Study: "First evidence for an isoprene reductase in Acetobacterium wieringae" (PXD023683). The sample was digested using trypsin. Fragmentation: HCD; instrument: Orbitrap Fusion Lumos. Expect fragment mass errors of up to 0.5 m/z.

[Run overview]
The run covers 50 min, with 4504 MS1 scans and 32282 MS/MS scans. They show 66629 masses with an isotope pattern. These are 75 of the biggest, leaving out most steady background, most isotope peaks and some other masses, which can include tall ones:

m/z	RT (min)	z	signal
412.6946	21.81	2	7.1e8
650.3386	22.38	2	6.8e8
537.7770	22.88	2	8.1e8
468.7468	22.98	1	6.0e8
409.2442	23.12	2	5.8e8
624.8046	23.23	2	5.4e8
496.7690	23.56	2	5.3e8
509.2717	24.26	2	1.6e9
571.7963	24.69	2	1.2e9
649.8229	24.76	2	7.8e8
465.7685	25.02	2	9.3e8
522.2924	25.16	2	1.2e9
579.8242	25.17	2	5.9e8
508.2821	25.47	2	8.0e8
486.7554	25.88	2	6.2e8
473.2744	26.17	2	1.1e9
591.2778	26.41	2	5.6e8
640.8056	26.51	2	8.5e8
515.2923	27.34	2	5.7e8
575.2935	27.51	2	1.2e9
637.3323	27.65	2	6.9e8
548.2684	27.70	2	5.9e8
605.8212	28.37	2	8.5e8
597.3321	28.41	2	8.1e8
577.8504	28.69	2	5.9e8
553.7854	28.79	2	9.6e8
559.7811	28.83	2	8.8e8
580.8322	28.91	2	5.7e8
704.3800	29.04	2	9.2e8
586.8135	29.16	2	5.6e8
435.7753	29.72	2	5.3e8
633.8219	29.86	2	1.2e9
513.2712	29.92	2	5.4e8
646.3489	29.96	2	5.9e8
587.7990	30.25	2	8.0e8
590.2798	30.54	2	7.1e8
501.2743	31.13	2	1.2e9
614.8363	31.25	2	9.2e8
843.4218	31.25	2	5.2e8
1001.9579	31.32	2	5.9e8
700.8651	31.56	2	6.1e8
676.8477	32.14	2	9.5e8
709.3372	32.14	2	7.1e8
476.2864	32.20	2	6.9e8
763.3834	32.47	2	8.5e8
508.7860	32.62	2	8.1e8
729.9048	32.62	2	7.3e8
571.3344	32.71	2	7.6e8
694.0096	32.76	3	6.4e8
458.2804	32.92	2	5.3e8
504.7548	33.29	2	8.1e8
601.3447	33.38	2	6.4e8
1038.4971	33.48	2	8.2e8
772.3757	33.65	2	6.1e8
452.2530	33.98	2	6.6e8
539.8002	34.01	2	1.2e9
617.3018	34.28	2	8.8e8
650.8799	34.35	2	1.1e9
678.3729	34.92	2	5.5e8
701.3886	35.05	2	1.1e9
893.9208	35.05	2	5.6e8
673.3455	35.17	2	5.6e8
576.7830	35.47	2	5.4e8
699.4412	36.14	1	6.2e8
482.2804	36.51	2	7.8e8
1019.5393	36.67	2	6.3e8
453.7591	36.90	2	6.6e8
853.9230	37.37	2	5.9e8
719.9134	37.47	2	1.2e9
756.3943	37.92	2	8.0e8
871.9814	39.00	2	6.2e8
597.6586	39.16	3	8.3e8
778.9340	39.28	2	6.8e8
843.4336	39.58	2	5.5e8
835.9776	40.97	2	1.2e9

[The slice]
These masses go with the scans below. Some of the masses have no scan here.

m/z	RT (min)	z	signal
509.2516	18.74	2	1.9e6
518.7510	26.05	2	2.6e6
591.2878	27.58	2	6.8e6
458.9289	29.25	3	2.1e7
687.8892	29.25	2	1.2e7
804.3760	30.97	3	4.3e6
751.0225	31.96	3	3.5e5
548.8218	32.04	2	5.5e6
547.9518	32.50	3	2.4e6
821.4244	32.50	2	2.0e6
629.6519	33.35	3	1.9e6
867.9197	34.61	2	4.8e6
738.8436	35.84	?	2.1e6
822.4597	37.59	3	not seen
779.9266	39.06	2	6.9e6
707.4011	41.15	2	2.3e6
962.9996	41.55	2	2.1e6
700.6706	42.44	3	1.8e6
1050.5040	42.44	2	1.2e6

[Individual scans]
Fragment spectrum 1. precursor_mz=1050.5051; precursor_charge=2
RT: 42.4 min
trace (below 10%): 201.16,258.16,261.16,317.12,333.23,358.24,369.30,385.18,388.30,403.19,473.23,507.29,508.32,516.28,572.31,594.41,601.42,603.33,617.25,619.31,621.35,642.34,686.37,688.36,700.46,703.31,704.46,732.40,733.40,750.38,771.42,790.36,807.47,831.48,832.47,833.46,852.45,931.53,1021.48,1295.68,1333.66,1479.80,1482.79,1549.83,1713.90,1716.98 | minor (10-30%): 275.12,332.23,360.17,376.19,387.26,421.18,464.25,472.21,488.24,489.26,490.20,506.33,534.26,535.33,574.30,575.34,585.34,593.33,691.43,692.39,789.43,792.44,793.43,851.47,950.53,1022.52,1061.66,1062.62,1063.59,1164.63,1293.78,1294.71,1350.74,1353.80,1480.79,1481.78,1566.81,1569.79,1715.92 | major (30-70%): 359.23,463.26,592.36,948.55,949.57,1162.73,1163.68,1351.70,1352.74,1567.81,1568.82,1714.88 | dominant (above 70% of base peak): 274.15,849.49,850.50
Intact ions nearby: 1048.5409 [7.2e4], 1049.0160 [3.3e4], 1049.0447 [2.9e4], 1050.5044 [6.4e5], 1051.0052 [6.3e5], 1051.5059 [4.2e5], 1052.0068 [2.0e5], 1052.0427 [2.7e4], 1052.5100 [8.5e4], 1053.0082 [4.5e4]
Putative IDs:
#1 TGDIFSEGMTLVGTVEMGQK - 0.99
Fragment assignments: 258.16 [y2-NH3]; 274.15 [b3]; 332.23 [y3]; 359.23 [a4]; 369.30 [b4-H2O]; 387.26 [b4]; 388.30 [b4 isotope]; 463.26 [y4]; 464.25 [y4 isotope]; 506.33 [a5]; 516.28 [b5-H2O]; 534.26 [b5]; 574.30 [y5-H2O]; 575.34 [y5-NH3]; 592.36 [y5]; 603.33 [b6-H2O]; 621.35 [b6]; 691.43 [y6]; 732.40 [b7-H2O]; 750.38 [b7]; 789.43 [b8-H2O]; 792.44 [y7]; 807.47 [b8]; 831.48 [y8-H2O]; 832.47 [y8-NH3]; 849.49 [y8]; 931.53 [y9-NH3]; 948.55 [y9]; 1021.48 [b10-H2O]; 1061.66 [y10]; 1162.73 [y11]; 1293.78 [y12]; 1333.66 [y13-NH3]; 1350.74 [y13]; 1479.80 [y14]; 1480.79 [a15]; 1549.83 [y15-NH3]; 1566.81 [y15]; 1713.90 [y16]

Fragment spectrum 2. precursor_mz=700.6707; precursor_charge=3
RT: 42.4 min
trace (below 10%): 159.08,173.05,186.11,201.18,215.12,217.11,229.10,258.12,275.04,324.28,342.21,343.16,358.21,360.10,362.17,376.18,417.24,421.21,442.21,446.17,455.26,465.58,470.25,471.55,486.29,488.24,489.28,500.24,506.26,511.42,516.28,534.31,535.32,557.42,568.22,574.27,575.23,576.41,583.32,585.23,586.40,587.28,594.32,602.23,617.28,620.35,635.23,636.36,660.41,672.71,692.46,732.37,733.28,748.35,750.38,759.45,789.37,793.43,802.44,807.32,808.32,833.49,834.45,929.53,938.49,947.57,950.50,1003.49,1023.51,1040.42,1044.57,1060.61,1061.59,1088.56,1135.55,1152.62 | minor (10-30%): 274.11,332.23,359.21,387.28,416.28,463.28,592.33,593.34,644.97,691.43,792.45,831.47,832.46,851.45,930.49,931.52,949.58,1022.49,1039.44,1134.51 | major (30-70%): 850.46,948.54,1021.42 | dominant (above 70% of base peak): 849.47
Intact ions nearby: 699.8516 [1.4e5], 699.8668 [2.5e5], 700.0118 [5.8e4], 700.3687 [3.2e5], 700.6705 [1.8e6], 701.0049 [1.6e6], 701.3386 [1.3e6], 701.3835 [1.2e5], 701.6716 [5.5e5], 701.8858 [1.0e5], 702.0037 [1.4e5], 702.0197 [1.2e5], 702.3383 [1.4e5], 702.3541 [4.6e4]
The same neutral mass as scan 1, in a different charge state and at about the same time. Shared peaks include that scan's y3, y4, y5, y6, y7, y8, y9 and y10.
Putative IDs:
#1 TGDIFSEGMTLVGTVEMGQK - 0.99
Fragment assignments: 159.08 [b2]; 274.11 [b3]; 332.23 [y3]; 359.21 [a4]; 387.28 [b4]; 463.28 [y4]; 516.28 [b5-H2O]; 534.31 [b5]; 574.27 [y5-H2O]; 592.33 [y5]; 691.43 [y6]; 692.46 [y6 isotope]; 732.37 [b7-H2O]; 750.38 [b7]; 789.37 [b8-H2O]; 792.45 [y7]; 793.43 [y7 isotope]; 807.32 [b8]; 808.32 [b8 isotope]; 831.47 [y8-H2O]; 849.47 [y8]; 850.46 [y8 isotope]; 930.49 [y9-H2O]; 938.49 [b9]; 948.54 [y9]; 949.58 [y9 isotope]; 1021.42 [b10-H2O]; 1022.49 [b10-H2O isotope]; 1039.44 [b10]; 1040.42 [b10 isotope]; 1061.59 [y10]; 1134.51 [b11-H2O]; 1135.55 [b11-H2O isotope]; 1152.62 [b11]

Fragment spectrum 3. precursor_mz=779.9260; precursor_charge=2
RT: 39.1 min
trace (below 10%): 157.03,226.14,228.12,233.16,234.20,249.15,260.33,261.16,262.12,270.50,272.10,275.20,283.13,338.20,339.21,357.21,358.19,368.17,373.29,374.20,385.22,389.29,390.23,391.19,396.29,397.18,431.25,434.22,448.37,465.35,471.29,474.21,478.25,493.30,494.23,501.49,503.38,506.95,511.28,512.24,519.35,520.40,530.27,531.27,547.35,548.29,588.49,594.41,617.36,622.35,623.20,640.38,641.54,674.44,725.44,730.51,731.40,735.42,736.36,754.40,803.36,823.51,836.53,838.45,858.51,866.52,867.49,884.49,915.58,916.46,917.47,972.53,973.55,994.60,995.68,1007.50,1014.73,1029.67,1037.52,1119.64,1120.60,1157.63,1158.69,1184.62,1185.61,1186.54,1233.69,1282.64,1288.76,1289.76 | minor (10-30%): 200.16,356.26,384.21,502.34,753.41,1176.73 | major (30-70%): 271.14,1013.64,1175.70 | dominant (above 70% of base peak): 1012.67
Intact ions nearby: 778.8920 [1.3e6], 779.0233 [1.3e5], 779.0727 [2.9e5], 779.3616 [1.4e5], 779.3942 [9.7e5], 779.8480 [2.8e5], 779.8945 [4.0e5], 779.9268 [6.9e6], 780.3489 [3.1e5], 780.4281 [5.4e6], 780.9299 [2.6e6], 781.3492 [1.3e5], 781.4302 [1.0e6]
Putative IDs:
#1 GVNIYPGQIDELLK - 0.99
Fragment assignments: 157.03 [b2]; 260.33 [y2]; 271.14 [b3]; 356.26 [a4 or y3-NH3]; 373.29 [y3]; 384.21 [b4]; 385.22 [b4 isotope]; 502.34 [y4]; 503.38 [y4 isotope]; 506.95 [y9 2+]; 519.35 [a5]; 530.27 [b5-NH3]; 547.35 [b5]; 548.29 [b5 isotope]; 617.36 [y5]; 730.51 [y6]; 731.40 [y6 isotope]; 858.51 [y7]; 915.58 [y8]; 994.60 [y9-H2O]; 995.68 [y9-H2O isotope]; 1012.67 [y9]; 1013.64 [y9 isotope]; 1157.63 [y10-H2O]; 1175.70 [y10]; 1176.73 [y10 isotope]; 1186.54 [b11]; 1282.64 [b12-NH3]; 1288.76 [y11]; 1289.76 [y11 isotope]

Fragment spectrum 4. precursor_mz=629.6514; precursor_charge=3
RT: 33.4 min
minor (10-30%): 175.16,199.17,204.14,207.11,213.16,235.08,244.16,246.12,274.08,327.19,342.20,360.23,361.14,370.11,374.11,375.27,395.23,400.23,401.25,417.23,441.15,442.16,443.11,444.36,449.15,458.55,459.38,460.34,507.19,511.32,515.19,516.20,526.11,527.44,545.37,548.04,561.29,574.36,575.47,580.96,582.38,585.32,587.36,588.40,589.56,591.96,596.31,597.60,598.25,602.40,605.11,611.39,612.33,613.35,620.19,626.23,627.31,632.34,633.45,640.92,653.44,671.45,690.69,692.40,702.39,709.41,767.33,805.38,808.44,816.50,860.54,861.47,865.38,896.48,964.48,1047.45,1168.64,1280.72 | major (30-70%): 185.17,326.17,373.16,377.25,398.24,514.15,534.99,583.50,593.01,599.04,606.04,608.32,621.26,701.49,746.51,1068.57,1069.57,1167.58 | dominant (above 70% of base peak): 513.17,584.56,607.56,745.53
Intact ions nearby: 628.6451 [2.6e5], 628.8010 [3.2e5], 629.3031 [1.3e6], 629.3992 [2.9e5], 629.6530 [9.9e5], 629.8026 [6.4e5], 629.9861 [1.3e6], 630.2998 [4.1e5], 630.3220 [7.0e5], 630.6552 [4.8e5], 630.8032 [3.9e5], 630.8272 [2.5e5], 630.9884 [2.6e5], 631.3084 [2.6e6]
Putative IDs:
#1 FSC[Carbamidomethyl]LVIVGDENGHVGVGK - 0.99
Fragment assignments: 204.14 [y2]; 207.11 [a2]; 235.08 [b2]; 360.23 [y4]; 377.25 [b3-H2O]; 395.23 [b3]; 449.15 [y9 2+]; 459.38 [y5]; 534.99 [y11 2+]; 584.56 [y12 2+]; 596.31 [y6]; 607.56 [b5]; 640.92 [y13 2+]; 653.44 [y7]; 690.69 [y14 2+]; 767.33 [y8]; 896.48 [y9]; 1068.57 [y11]; 1069.57 [y11 isotope]; 1167.58 [y12]; 1168.64 [y12 isotope]; 1280.72 [y13]

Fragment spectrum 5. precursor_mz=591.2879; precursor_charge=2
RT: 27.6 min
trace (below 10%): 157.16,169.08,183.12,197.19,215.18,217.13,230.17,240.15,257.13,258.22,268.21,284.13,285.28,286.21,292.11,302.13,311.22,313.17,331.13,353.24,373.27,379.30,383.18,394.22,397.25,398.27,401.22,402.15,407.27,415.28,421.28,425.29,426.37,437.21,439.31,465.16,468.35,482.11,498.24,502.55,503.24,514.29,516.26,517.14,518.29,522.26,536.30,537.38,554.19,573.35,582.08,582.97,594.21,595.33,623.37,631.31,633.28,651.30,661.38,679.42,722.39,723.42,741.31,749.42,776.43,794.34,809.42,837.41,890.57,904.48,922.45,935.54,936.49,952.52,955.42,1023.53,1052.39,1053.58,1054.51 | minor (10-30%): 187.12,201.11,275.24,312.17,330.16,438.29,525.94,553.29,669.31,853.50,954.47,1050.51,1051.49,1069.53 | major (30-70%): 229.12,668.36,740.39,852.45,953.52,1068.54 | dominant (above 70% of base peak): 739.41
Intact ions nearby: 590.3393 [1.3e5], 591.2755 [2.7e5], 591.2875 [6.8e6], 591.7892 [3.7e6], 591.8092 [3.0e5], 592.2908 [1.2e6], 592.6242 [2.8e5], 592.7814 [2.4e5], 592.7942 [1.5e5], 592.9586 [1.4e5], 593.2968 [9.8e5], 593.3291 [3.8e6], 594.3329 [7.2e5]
Putative IDs:
#1 IDTLADDYQK - 0.99
Fragment assignments: 201.11 [a2]; 229.12 [b2]; 258.22 [y2-NH3]; 275.24 [y2]; 302.13 [a3]; 312.17 [b3-H2O]; 330.16 [b3]; 415.28 [a4]; 421.28 [y3-NH3]; 425.29 [b4-H2O]; 438.29 [y3]; 439.31 [y3 isotope]; 514.29 [b5]; 525.94 [y9-H2O 2+]; 536.30 [y4-NH3]; 553.29 [y4]; 554.19 [y4 isotope]; 651.30 [y5-NH3]; 668.36 [y5]; 669.31 [y5 isotope]; 722.39 [y6-NH3]; 723.42 [y6-NH3 isotope]; 739.41 [y6]; 740.39 [y6 isotope]; 852.45 [y7]; 853.50 [y7 isotope]; 935.54 [y8-H2O]; 936.49 [y8-NH3]; 953.52 [y8]; 954.47 [y8 isotope]; 1050.51 [y9-H2O]; 1068.54 [y9]; 1069.53 [y9 isotope]

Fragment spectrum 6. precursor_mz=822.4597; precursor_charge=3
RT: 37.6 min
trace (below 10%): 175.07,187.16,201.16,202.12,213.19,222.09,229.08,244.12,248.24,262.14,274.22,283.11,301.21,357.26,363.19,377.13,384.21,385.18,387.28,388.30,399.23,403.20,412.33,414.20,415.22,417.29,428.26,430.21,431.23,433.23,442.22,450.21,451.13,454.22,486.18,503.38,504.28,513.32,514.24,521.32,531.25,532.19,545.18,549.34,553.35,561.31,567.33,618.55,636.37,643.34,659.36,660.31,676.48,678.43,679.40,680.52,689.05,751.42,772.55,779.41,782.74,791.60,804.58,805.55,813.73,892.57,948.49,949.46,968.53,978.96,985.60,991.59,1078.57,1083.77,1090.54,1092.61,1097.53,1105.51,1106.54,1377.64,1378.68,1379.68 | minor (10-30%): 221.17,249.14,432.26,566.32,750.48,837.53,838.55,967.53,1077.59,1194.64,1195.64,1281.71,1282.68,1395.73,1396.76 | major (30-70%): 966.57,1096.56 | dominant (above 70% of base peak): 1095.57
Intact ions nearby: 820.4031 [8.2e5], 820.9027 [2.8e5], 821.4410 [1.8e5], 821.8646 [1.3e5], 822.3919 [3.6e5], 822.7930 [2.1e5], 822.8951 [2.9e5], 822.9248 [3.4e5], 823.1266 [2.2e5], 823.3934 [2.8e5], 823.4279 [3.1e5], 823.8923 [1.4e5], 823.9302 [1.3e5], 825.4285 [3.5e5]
Putative IDs: not identified

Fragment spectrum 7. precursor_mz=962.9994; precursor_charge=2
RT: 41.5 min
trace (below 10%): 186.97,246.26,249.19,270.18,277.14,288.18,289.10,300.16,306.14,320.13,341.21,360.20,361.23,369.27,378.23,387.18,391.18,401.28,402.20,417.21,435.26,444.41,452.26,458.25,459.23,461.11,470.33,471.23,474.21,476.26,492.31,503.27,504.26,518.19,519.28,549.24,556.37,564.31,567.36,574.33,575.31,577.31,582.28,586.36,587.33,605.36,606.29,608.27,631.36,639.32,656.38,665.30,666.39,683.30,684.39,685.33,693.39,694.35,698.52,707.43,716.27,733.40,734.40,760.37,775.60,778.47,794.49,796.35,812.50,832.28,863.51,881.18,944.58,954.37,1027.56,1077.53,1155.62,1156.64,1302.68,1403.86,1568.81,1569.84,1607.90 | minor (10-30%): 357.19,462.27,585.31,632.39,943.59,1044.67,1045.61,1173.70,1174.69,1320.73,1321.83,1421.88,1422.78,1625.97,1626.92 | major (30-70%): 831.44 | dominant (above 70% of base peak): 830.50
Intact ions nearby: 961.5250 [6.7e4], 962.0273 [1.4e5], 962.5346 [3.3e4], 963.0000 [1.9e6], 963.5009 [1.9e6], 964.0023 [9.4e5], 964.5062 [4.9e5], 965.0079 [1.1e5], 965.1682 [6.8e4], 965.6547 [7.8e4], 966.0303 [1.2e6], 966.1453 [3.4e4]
Putative IDs:
#1 DAIGFTFETLPTGITDVK - 0.99
Fragment assignments: 246.26 [y2]; 300.16 [b3]; 357.19 [b4]; 361.23 [y3]; 462.27 [y4]; 476.26 [a5]; 504.26 [b5]; 577.31 [a6]; 587.33 [b6-H2O]; 605.36 [b6]; 606.29 [b6 isotope]; 632.39 [y6]; 733.40 [y7]; 734.40 [b7-H2O]; 812.50 [y8-H2O]; 830.50 [y8]; 831.44 [y8 isotope]; 863.51 [b8-H2O]; 943.59 [y9]; 944.58 [y9 isotope]; 1027.56 [y10-NH3]; 1044.67 [y10]; 1045.61 [y10 isotope]; 1077.53 [b10-H2O]; 1155.62 [y11-H2O]; 1173.70 [y11]; 1174.69 [y11 isotope]; 1302.68 [y12-H2O]; 1320.73 [y12]; 1321.83 [y12 isotope]; 1403.86 [y13-H2O]; 1421.88 [y13]; 1422.78 [y13 isotope]; 1568.81 [y14]; 1569.84 [y14 isotope]; 1607.90 [y15-H2O]; 1625.97 [y15]; 1626.92 [y15 isotope]

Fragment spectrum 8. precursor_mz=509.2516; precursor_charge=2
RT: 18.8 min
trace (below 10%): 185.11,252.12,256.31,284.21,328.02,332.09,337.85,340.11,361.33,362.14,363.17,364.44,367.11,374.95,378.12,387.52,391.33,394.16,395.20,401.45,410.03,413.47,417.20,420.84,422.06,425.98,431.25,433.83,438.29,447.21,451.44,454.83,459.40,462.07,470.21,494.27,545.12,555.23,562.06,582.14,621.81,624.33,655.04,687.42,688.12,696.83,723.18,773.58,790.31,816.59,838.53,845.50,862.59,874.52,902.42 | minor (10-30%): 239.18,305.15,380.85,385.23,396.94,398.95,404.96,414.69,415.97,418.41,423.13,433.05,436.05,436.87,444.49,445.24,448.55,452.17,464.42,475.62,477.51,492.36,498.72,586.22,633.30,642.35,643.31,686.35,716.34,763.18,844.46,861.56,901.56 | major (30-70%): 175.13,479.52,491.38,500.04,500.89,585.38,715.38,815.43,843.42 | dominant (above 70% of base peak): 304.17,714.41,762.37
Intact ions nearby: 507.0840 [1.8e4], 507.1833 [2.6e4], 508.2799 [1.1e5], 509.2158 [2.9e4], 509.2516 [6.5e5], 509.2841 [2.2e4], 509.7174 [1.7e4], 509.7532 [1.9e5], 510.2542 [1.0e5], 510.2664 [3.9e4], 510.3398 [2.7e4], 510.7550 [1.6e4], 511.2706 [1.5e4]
Putative IDs:
#1 VREAEEER - 0.99
Fragment assignments: 175.13 [y1]; 239.18 [b2-NH3]; 256.31 [b2]; 304.17 [y2]; 385.23 [b3]; 438.29 [b4-H2O]; 500.04 [p-H2O 2+]; 585.38 [b5]; 586.22 [b5 isotope]; 633.30 [y5]; 714.41 [b6]; 715.38 [b6 isotope]; 762.37 [y6]; 763.18 [y6 isotope]; 843.42 [b7]; 844.46 [b7 isotope]

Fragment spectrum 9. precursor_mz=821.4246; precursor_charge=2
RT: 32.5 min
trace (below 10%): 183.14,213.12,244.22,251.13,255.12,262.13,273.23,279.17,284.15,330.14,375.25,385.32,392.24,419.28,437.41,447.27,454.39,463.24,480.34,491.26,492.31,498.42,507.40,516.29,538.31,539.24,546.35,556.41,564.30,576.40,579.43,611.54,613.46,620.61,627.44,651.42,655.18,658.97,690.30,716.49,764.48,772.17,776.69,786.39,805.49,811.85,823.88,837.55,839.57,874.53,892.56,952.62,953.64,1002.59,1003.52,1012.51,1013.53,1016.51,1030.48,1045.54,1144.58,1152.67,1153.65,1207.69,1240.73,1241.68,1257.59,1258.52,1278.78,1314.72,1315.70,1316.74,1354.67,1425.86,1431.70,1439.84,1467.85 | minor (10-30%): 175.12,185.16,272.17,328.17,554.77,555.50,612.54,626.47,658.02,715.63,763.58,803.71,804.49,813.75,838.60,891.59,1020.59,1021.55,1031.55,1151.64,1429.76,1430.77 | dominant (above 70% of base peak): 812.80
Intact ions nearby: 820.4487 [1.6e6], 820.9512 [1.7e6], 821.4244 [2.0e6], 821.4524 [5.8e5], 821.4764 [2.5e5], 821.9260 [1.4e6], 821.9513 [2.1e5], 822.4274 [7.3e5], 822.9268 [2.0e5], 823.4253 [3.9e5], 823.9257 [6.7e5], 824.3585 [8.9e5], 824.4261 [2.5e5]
Putative IDs:
#1 VIDYMEQHQLLPR - 0.99
Fragment assignments: 175.12 [y1]; 185.16 [a2]; 213.12 [b2]; 272.17 [y2]; 328.17 [b3]; 385.32 [y3]; 463.24 [a4]; 480.34 [y4-H2O]; 491.26 [b4]; 498.42 [y4]; 576.40 [y9 2+]; 626.47 [y5]; 627.44 [y5 isotope]; 658.02 [y10 2+]; 715.63 [y11 2+]; 763.58 [y6]; 764.48 [y6 isotope]; 812.80 [p-H2O 2+]; 874.53 [y7-NH3]; 891.59 [y7]; 892.56 [y7 isotope]; 1002.59 [y8-H2O]; 1016.51 [b8]; 1020.59 [y8]; 1021.55 [y8 isotope]; 1144.58 [b9]; 1151.64 [y9]; 1152.67 [y9 isotope]; 1257.59 [b10]; 1258.52 [b10 isotope]; 1314.72 [y10]; 1315.70 [y10 isotope]; 1429.76 [y11]; 1430.77 [y11 isotope]; 1467.85 [b12]

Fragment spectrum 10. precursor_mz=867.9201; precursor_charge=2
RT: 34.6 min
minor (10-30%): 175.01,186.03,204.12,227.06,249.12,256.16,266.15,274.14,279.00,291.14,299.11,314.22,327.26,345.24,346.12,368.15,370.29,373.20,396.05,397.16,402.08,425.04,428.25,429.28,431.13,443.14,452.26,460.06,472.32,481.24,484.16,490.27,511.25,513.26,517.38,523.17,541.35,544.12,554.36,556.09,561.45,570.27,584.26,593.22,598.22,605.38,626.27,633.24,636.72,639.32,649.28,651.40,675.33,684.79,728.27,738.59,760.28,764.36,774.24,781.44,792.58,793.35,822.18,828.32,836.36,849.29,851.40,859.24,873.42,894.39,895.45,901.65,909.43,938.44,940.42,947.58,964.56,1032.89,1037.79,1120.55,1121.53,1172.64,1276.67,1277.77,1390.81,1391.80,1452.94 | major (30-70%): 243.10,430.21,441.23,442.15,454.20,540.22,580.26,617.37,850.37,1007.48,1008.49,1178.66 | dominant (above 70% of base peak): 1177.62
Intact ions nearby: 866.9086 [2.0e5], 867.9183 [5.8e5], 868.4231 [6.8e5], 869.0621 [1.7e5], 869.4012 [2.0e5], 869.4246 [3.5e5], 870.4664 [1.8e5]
Putative IDs:
#1 ESGANVGLINYYYGSK - 0.98
Fragment assignments: 256.16 [b3-H2O]; 274.14 [b3]; 291.14 [y3]; 345.24 [b4]; 441.23 [b5-H2O]; 454.20 [y4]; 540.22 [b6-H2O]; 598.22 [b7-NH3]; 617.37 [y5]; 894.39 [y7]; 895.45 [y7 isotope]; 938.44 [b10-NH3]; 1007.48 [y8]; 1008.49 [y8 isotope]; 1120.55 [y9]; 1177.62 [y10]; 1178.66 [y10 isotope]; 1276.67 [y11]; 1277.77 [y11 isotope]; 1390.81 [y12]; 1391.80 [y12 isotope]

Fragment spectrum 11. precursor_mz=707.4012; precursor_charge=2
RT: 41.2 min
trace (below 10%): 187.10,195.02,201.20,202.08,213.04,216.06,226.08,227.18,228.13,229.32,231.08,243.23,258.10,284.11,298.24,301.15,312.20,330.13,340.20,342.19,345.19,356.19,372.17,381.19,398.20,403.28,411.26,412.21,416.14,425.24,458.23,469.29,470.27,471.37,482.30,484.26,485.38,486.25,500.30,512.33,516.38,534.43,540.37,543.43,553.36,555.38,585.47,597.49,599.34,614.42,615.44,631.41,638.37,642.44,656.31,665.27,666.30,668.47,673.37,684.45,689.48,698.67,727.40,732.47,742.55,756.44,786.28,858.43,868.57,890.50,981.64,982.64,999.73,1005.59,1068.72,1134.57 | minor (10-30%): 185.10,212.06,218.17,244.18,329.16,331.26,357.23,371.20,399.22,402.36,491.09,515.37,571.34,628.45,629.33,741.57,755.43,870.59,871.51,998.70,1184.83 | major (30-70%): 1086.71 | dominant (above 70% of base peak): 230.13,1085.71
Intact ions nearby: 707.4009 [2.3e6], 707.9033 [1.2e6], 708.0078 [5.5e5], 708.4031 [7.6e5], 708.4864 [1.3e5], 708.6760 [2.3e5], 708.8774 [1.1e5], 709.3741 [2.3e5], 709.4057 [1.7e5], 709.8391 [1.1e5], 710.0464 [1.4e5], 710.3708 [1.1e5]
Putative IDs:
#1 DNVSQEILIAIAK - 0.99
Fragment assignments: 201.20 [y2-NH3]; 202.08 [a2]; 212.06 [b2-H2O]; 218.17 [y2]; 230.13 [b2]; 301.15 [a3]; 312.20 [b3-NH3]; 329.16 [b3]; 331.26 [y3]; 371.20 [y7 2+]; 398.20 [b4-H2O]; 399.22 [b4-NH3]; 402.36 [y4]; 403.28 [y4 isotope]; 416.14 [b4]; 515.37 [y5]; 628.45 [y6]; 656.31 [b6-NH3]; 673.37 [b6]; 741.57 [y7]; 742.55 [y7 isotope]; 870.59 [y8]; 871.51 [y8 isotope]; 981.64 [y9-NH3]; 982.64 [y9-NH3 isotope]; 998.70 [y9]; 999.73 [y9 isotope]; 1068.72 [y10-NH3]; 1085.71 [y10]; 1086.71 [y10 isotope]; 1184.83 [y11]

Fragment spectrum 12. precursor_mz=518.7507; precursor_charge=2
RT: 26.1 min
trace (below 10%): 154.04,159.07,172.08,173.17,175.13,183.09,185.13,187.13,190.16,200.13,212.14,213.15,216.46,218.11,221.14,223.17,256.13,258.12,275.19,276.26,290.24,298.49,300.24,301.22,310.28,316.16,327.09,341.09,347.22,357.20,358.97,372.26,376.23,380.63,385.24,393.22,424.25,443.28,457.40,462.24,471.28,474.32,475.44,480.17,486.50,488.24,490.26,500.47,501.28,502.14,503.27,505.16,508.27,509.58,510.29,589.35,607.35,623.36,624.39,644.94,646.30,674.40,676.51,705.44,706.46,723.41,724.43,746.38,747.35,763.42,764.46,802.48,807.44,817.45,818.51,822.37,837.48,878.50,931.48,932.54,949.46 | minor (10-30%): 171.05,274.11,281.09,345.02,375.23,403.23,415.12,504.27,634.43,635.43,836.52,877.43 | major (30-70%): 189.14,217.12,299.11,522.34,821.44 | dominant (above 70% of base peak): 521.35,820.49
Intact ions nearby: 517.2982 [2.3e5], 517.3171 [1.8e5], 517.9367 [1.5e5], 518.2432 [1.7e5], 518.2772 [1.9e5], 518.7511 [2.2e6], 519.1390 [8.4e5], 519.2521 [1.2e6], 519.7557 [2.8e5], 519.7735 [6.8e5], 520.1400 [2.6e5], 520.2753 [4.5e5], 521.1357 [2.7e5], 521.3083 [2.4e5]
Putative IDs:
#1 SEGEIPNYK - 0.98
Fragment assignments: 189.14 [a2]; 200.13 [b2-NH3]; 217.12 [b2]; 256.13 [b3-H2O]; 274.11 [b3]; 310.28 [y2]; 375.23 [a4]; 385.24 [b4-H2O]; 403.23 [b4]; 424.25 [y3]; 504.27 [y4-NH3]; 505.16 [y4-NH3 isotope]; 521.35 [y4]; 522.34 [y4 isotope]; 634.43 [y5]; 635.43 [y5 isotope]; 763.42 [y6]; 802.48 [y7-H2O]; 820.49 [y7]; 821.44 [y7 isotope]; 931.48 [y8-H2O]; 949.46 [y8]

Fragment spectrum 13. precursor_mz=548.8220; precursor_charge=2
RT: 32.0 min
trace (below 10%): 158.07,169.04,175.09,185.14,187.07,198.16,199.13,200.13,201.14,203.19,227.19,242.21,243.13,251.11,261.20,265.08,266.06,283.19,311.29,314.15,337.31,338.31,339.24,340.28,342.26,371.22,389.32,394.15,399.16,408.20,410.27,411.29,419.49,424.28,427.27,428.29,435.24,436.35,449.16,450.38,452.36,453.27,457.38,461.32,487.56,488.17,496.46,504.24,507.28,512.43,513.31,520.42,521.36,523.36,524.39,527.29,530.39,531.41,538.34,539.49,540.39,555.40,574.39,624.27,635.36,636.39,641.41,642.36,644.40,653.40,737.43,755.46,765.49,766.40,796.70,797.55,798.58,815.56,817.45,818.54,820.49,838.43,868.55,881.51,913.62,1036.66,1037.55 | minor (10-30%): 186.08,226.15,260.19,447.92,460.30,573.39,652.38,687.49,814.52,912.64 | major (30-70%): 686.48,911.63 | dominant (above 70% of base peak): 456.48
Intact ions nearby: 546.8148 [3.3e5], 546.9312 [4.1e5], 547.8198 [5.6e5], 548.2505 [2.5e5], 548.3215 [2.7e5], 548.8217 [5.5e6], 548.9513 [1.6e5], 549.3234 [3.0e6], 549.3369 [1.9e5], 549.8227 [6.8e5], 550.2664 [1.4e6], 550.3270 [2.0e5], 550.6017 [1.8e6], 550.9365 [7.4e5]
Putative IDs:
#1 ANPQLIAEIK - 0.98
Fragment assignments: 158.07 [a2]; 169.04 [b2-NH3]; 186.08 [b2]; 260.19 [y2]; 265.08 [b3-H2O]; 283.19 [b3]; 389.32 [y3]; 394.15 [b4-NH3]; 411.29 [b4]; 456.48 [y8 2+]; 460.30 [y4]; 461.32 [y4 isotope]; 507.28 [b5-NH3]; 555.40 [y5-H2O]; 573.39 [y5]; 574.39 [y5 isotope]; 686.48 [y6]; 687.49 [y6 isotope]; 797.55 [y7-NH3]; 798.58 [y7-NH3 isotope]; 814.52 [y7]; 815.56 [y7 isotope]; 820.49 [b8-NH3]; 911.63 [y8]; 912.64 [y8 isotope]

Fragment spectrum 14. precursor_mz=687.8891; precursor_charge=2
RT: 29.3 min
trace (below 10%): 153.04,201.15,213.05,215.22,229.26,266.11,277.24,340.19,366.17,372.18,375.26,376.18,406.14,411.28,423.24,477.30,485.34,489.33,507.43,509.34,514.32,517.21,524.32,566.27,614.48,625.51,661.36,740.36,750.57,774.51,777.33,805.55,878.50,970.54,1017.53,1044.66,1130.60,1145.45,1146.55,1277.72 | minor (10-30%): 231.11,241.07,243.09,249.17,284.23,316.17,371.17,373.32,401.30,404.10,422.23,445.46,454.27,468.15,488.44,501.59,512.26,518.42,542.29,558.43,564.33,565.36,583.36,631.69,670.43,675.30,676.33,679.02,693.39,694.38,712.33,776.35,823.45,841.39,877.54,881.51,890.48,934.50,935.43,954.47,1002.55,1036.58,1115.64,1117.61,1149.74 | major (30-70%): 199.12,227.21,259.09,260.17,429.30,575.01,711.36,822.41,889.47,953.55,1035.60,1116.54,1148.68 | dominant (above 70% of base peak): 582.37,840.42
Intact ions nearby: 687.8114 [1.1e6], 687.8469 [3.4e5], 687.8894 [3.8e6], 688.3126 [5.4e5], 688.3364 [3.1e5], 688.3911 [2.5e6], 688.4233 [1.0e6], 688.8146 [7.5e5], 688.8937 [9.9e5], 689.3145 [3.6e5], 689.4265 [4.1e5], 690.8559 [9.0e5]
Putative IDs:
#1 IIITGHDLHDLK - 0.99
Fragment assignments: 199.12 [a2]; 227.21 [b2]; 340.19 [b3]; 375.26 [y3]; 512.26 [y4]; 518.42 [y9 2+]; 575.01 [y10 2+]; 625.51 [y5]; 679.02 [p-H2O 2+]; 740.36 [y6]; 750.57 [b7]; 877.54 [y7]; 878.50 [y7 isotope]; 934.50 [y8]; 935.43 [y8 isotope]; 1017.53 [y9-H2O]; 1035.60 [y9]; 1036.58 [y9 isotope]; 1115.64 [b10]; 1130.60 [y10-H2O]; 1148.68 [y10]; 1149.74 [y10 isotope]

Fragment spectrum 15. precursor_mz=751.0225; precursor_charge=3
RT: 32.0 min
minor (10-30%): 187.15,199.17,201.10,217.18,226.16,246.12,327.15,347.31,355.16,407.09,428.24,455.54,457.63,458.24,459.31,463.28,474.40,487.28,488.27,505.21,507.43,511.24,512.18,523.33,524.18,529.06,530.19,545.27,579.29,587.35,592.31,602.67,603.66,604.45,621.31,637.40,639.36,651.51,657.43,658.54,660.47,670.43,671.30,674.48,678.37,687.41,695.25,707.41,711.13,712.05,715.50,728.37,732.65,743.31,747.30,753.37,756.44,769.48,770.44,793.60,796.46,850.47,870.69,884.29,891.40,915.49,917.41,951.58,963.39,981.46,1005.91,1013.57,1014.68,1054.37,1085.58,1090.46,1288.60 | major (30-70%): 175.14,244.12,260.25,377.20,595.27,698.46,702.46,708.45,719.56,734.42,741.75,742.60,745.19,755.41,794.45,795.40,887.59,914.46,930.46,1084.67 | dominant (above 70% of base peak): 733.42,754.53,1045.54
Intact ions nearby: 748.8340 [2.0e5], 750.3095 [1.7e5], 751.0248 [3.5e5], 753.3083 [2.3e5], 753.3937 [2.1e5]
Putative IDs: unknown

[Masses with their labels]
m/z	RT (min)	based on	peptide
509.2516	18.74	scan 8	VREAEEER
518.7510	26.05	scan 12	SEGEIPNYK
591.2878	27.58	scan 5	IDTLADDYQK
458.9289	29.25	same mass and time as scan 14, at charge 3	IIITGHDLHDLK
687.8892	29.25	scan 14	IIITGHDLHDLK
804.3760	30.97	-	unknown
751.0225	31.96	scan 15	unknown
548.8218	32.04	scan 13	ANPQLIAEIK
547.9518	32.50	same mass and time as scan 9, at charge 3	VIDYMEQHQLLPR
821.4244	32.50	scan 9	VIDYMEQHQLLPR
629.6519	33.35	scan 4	FSC[Carbamidomethyl]LVIVGDENGHVGVGK
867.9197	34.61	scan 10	ESGANVGLINYYYGSK
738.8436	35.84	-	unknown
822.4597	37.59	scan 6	unknown
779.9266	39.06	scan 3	GVNIYPGQIDELLK
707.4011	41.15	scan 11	DNVSQEILIAIAK
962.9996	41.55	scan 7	DAIGFTFETLPTGITDVK
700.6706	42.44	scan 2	TGDIFSEGMTLVGTVEMGQK
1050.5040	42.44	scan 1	TGDIFSEGMTLVGTVEMGQK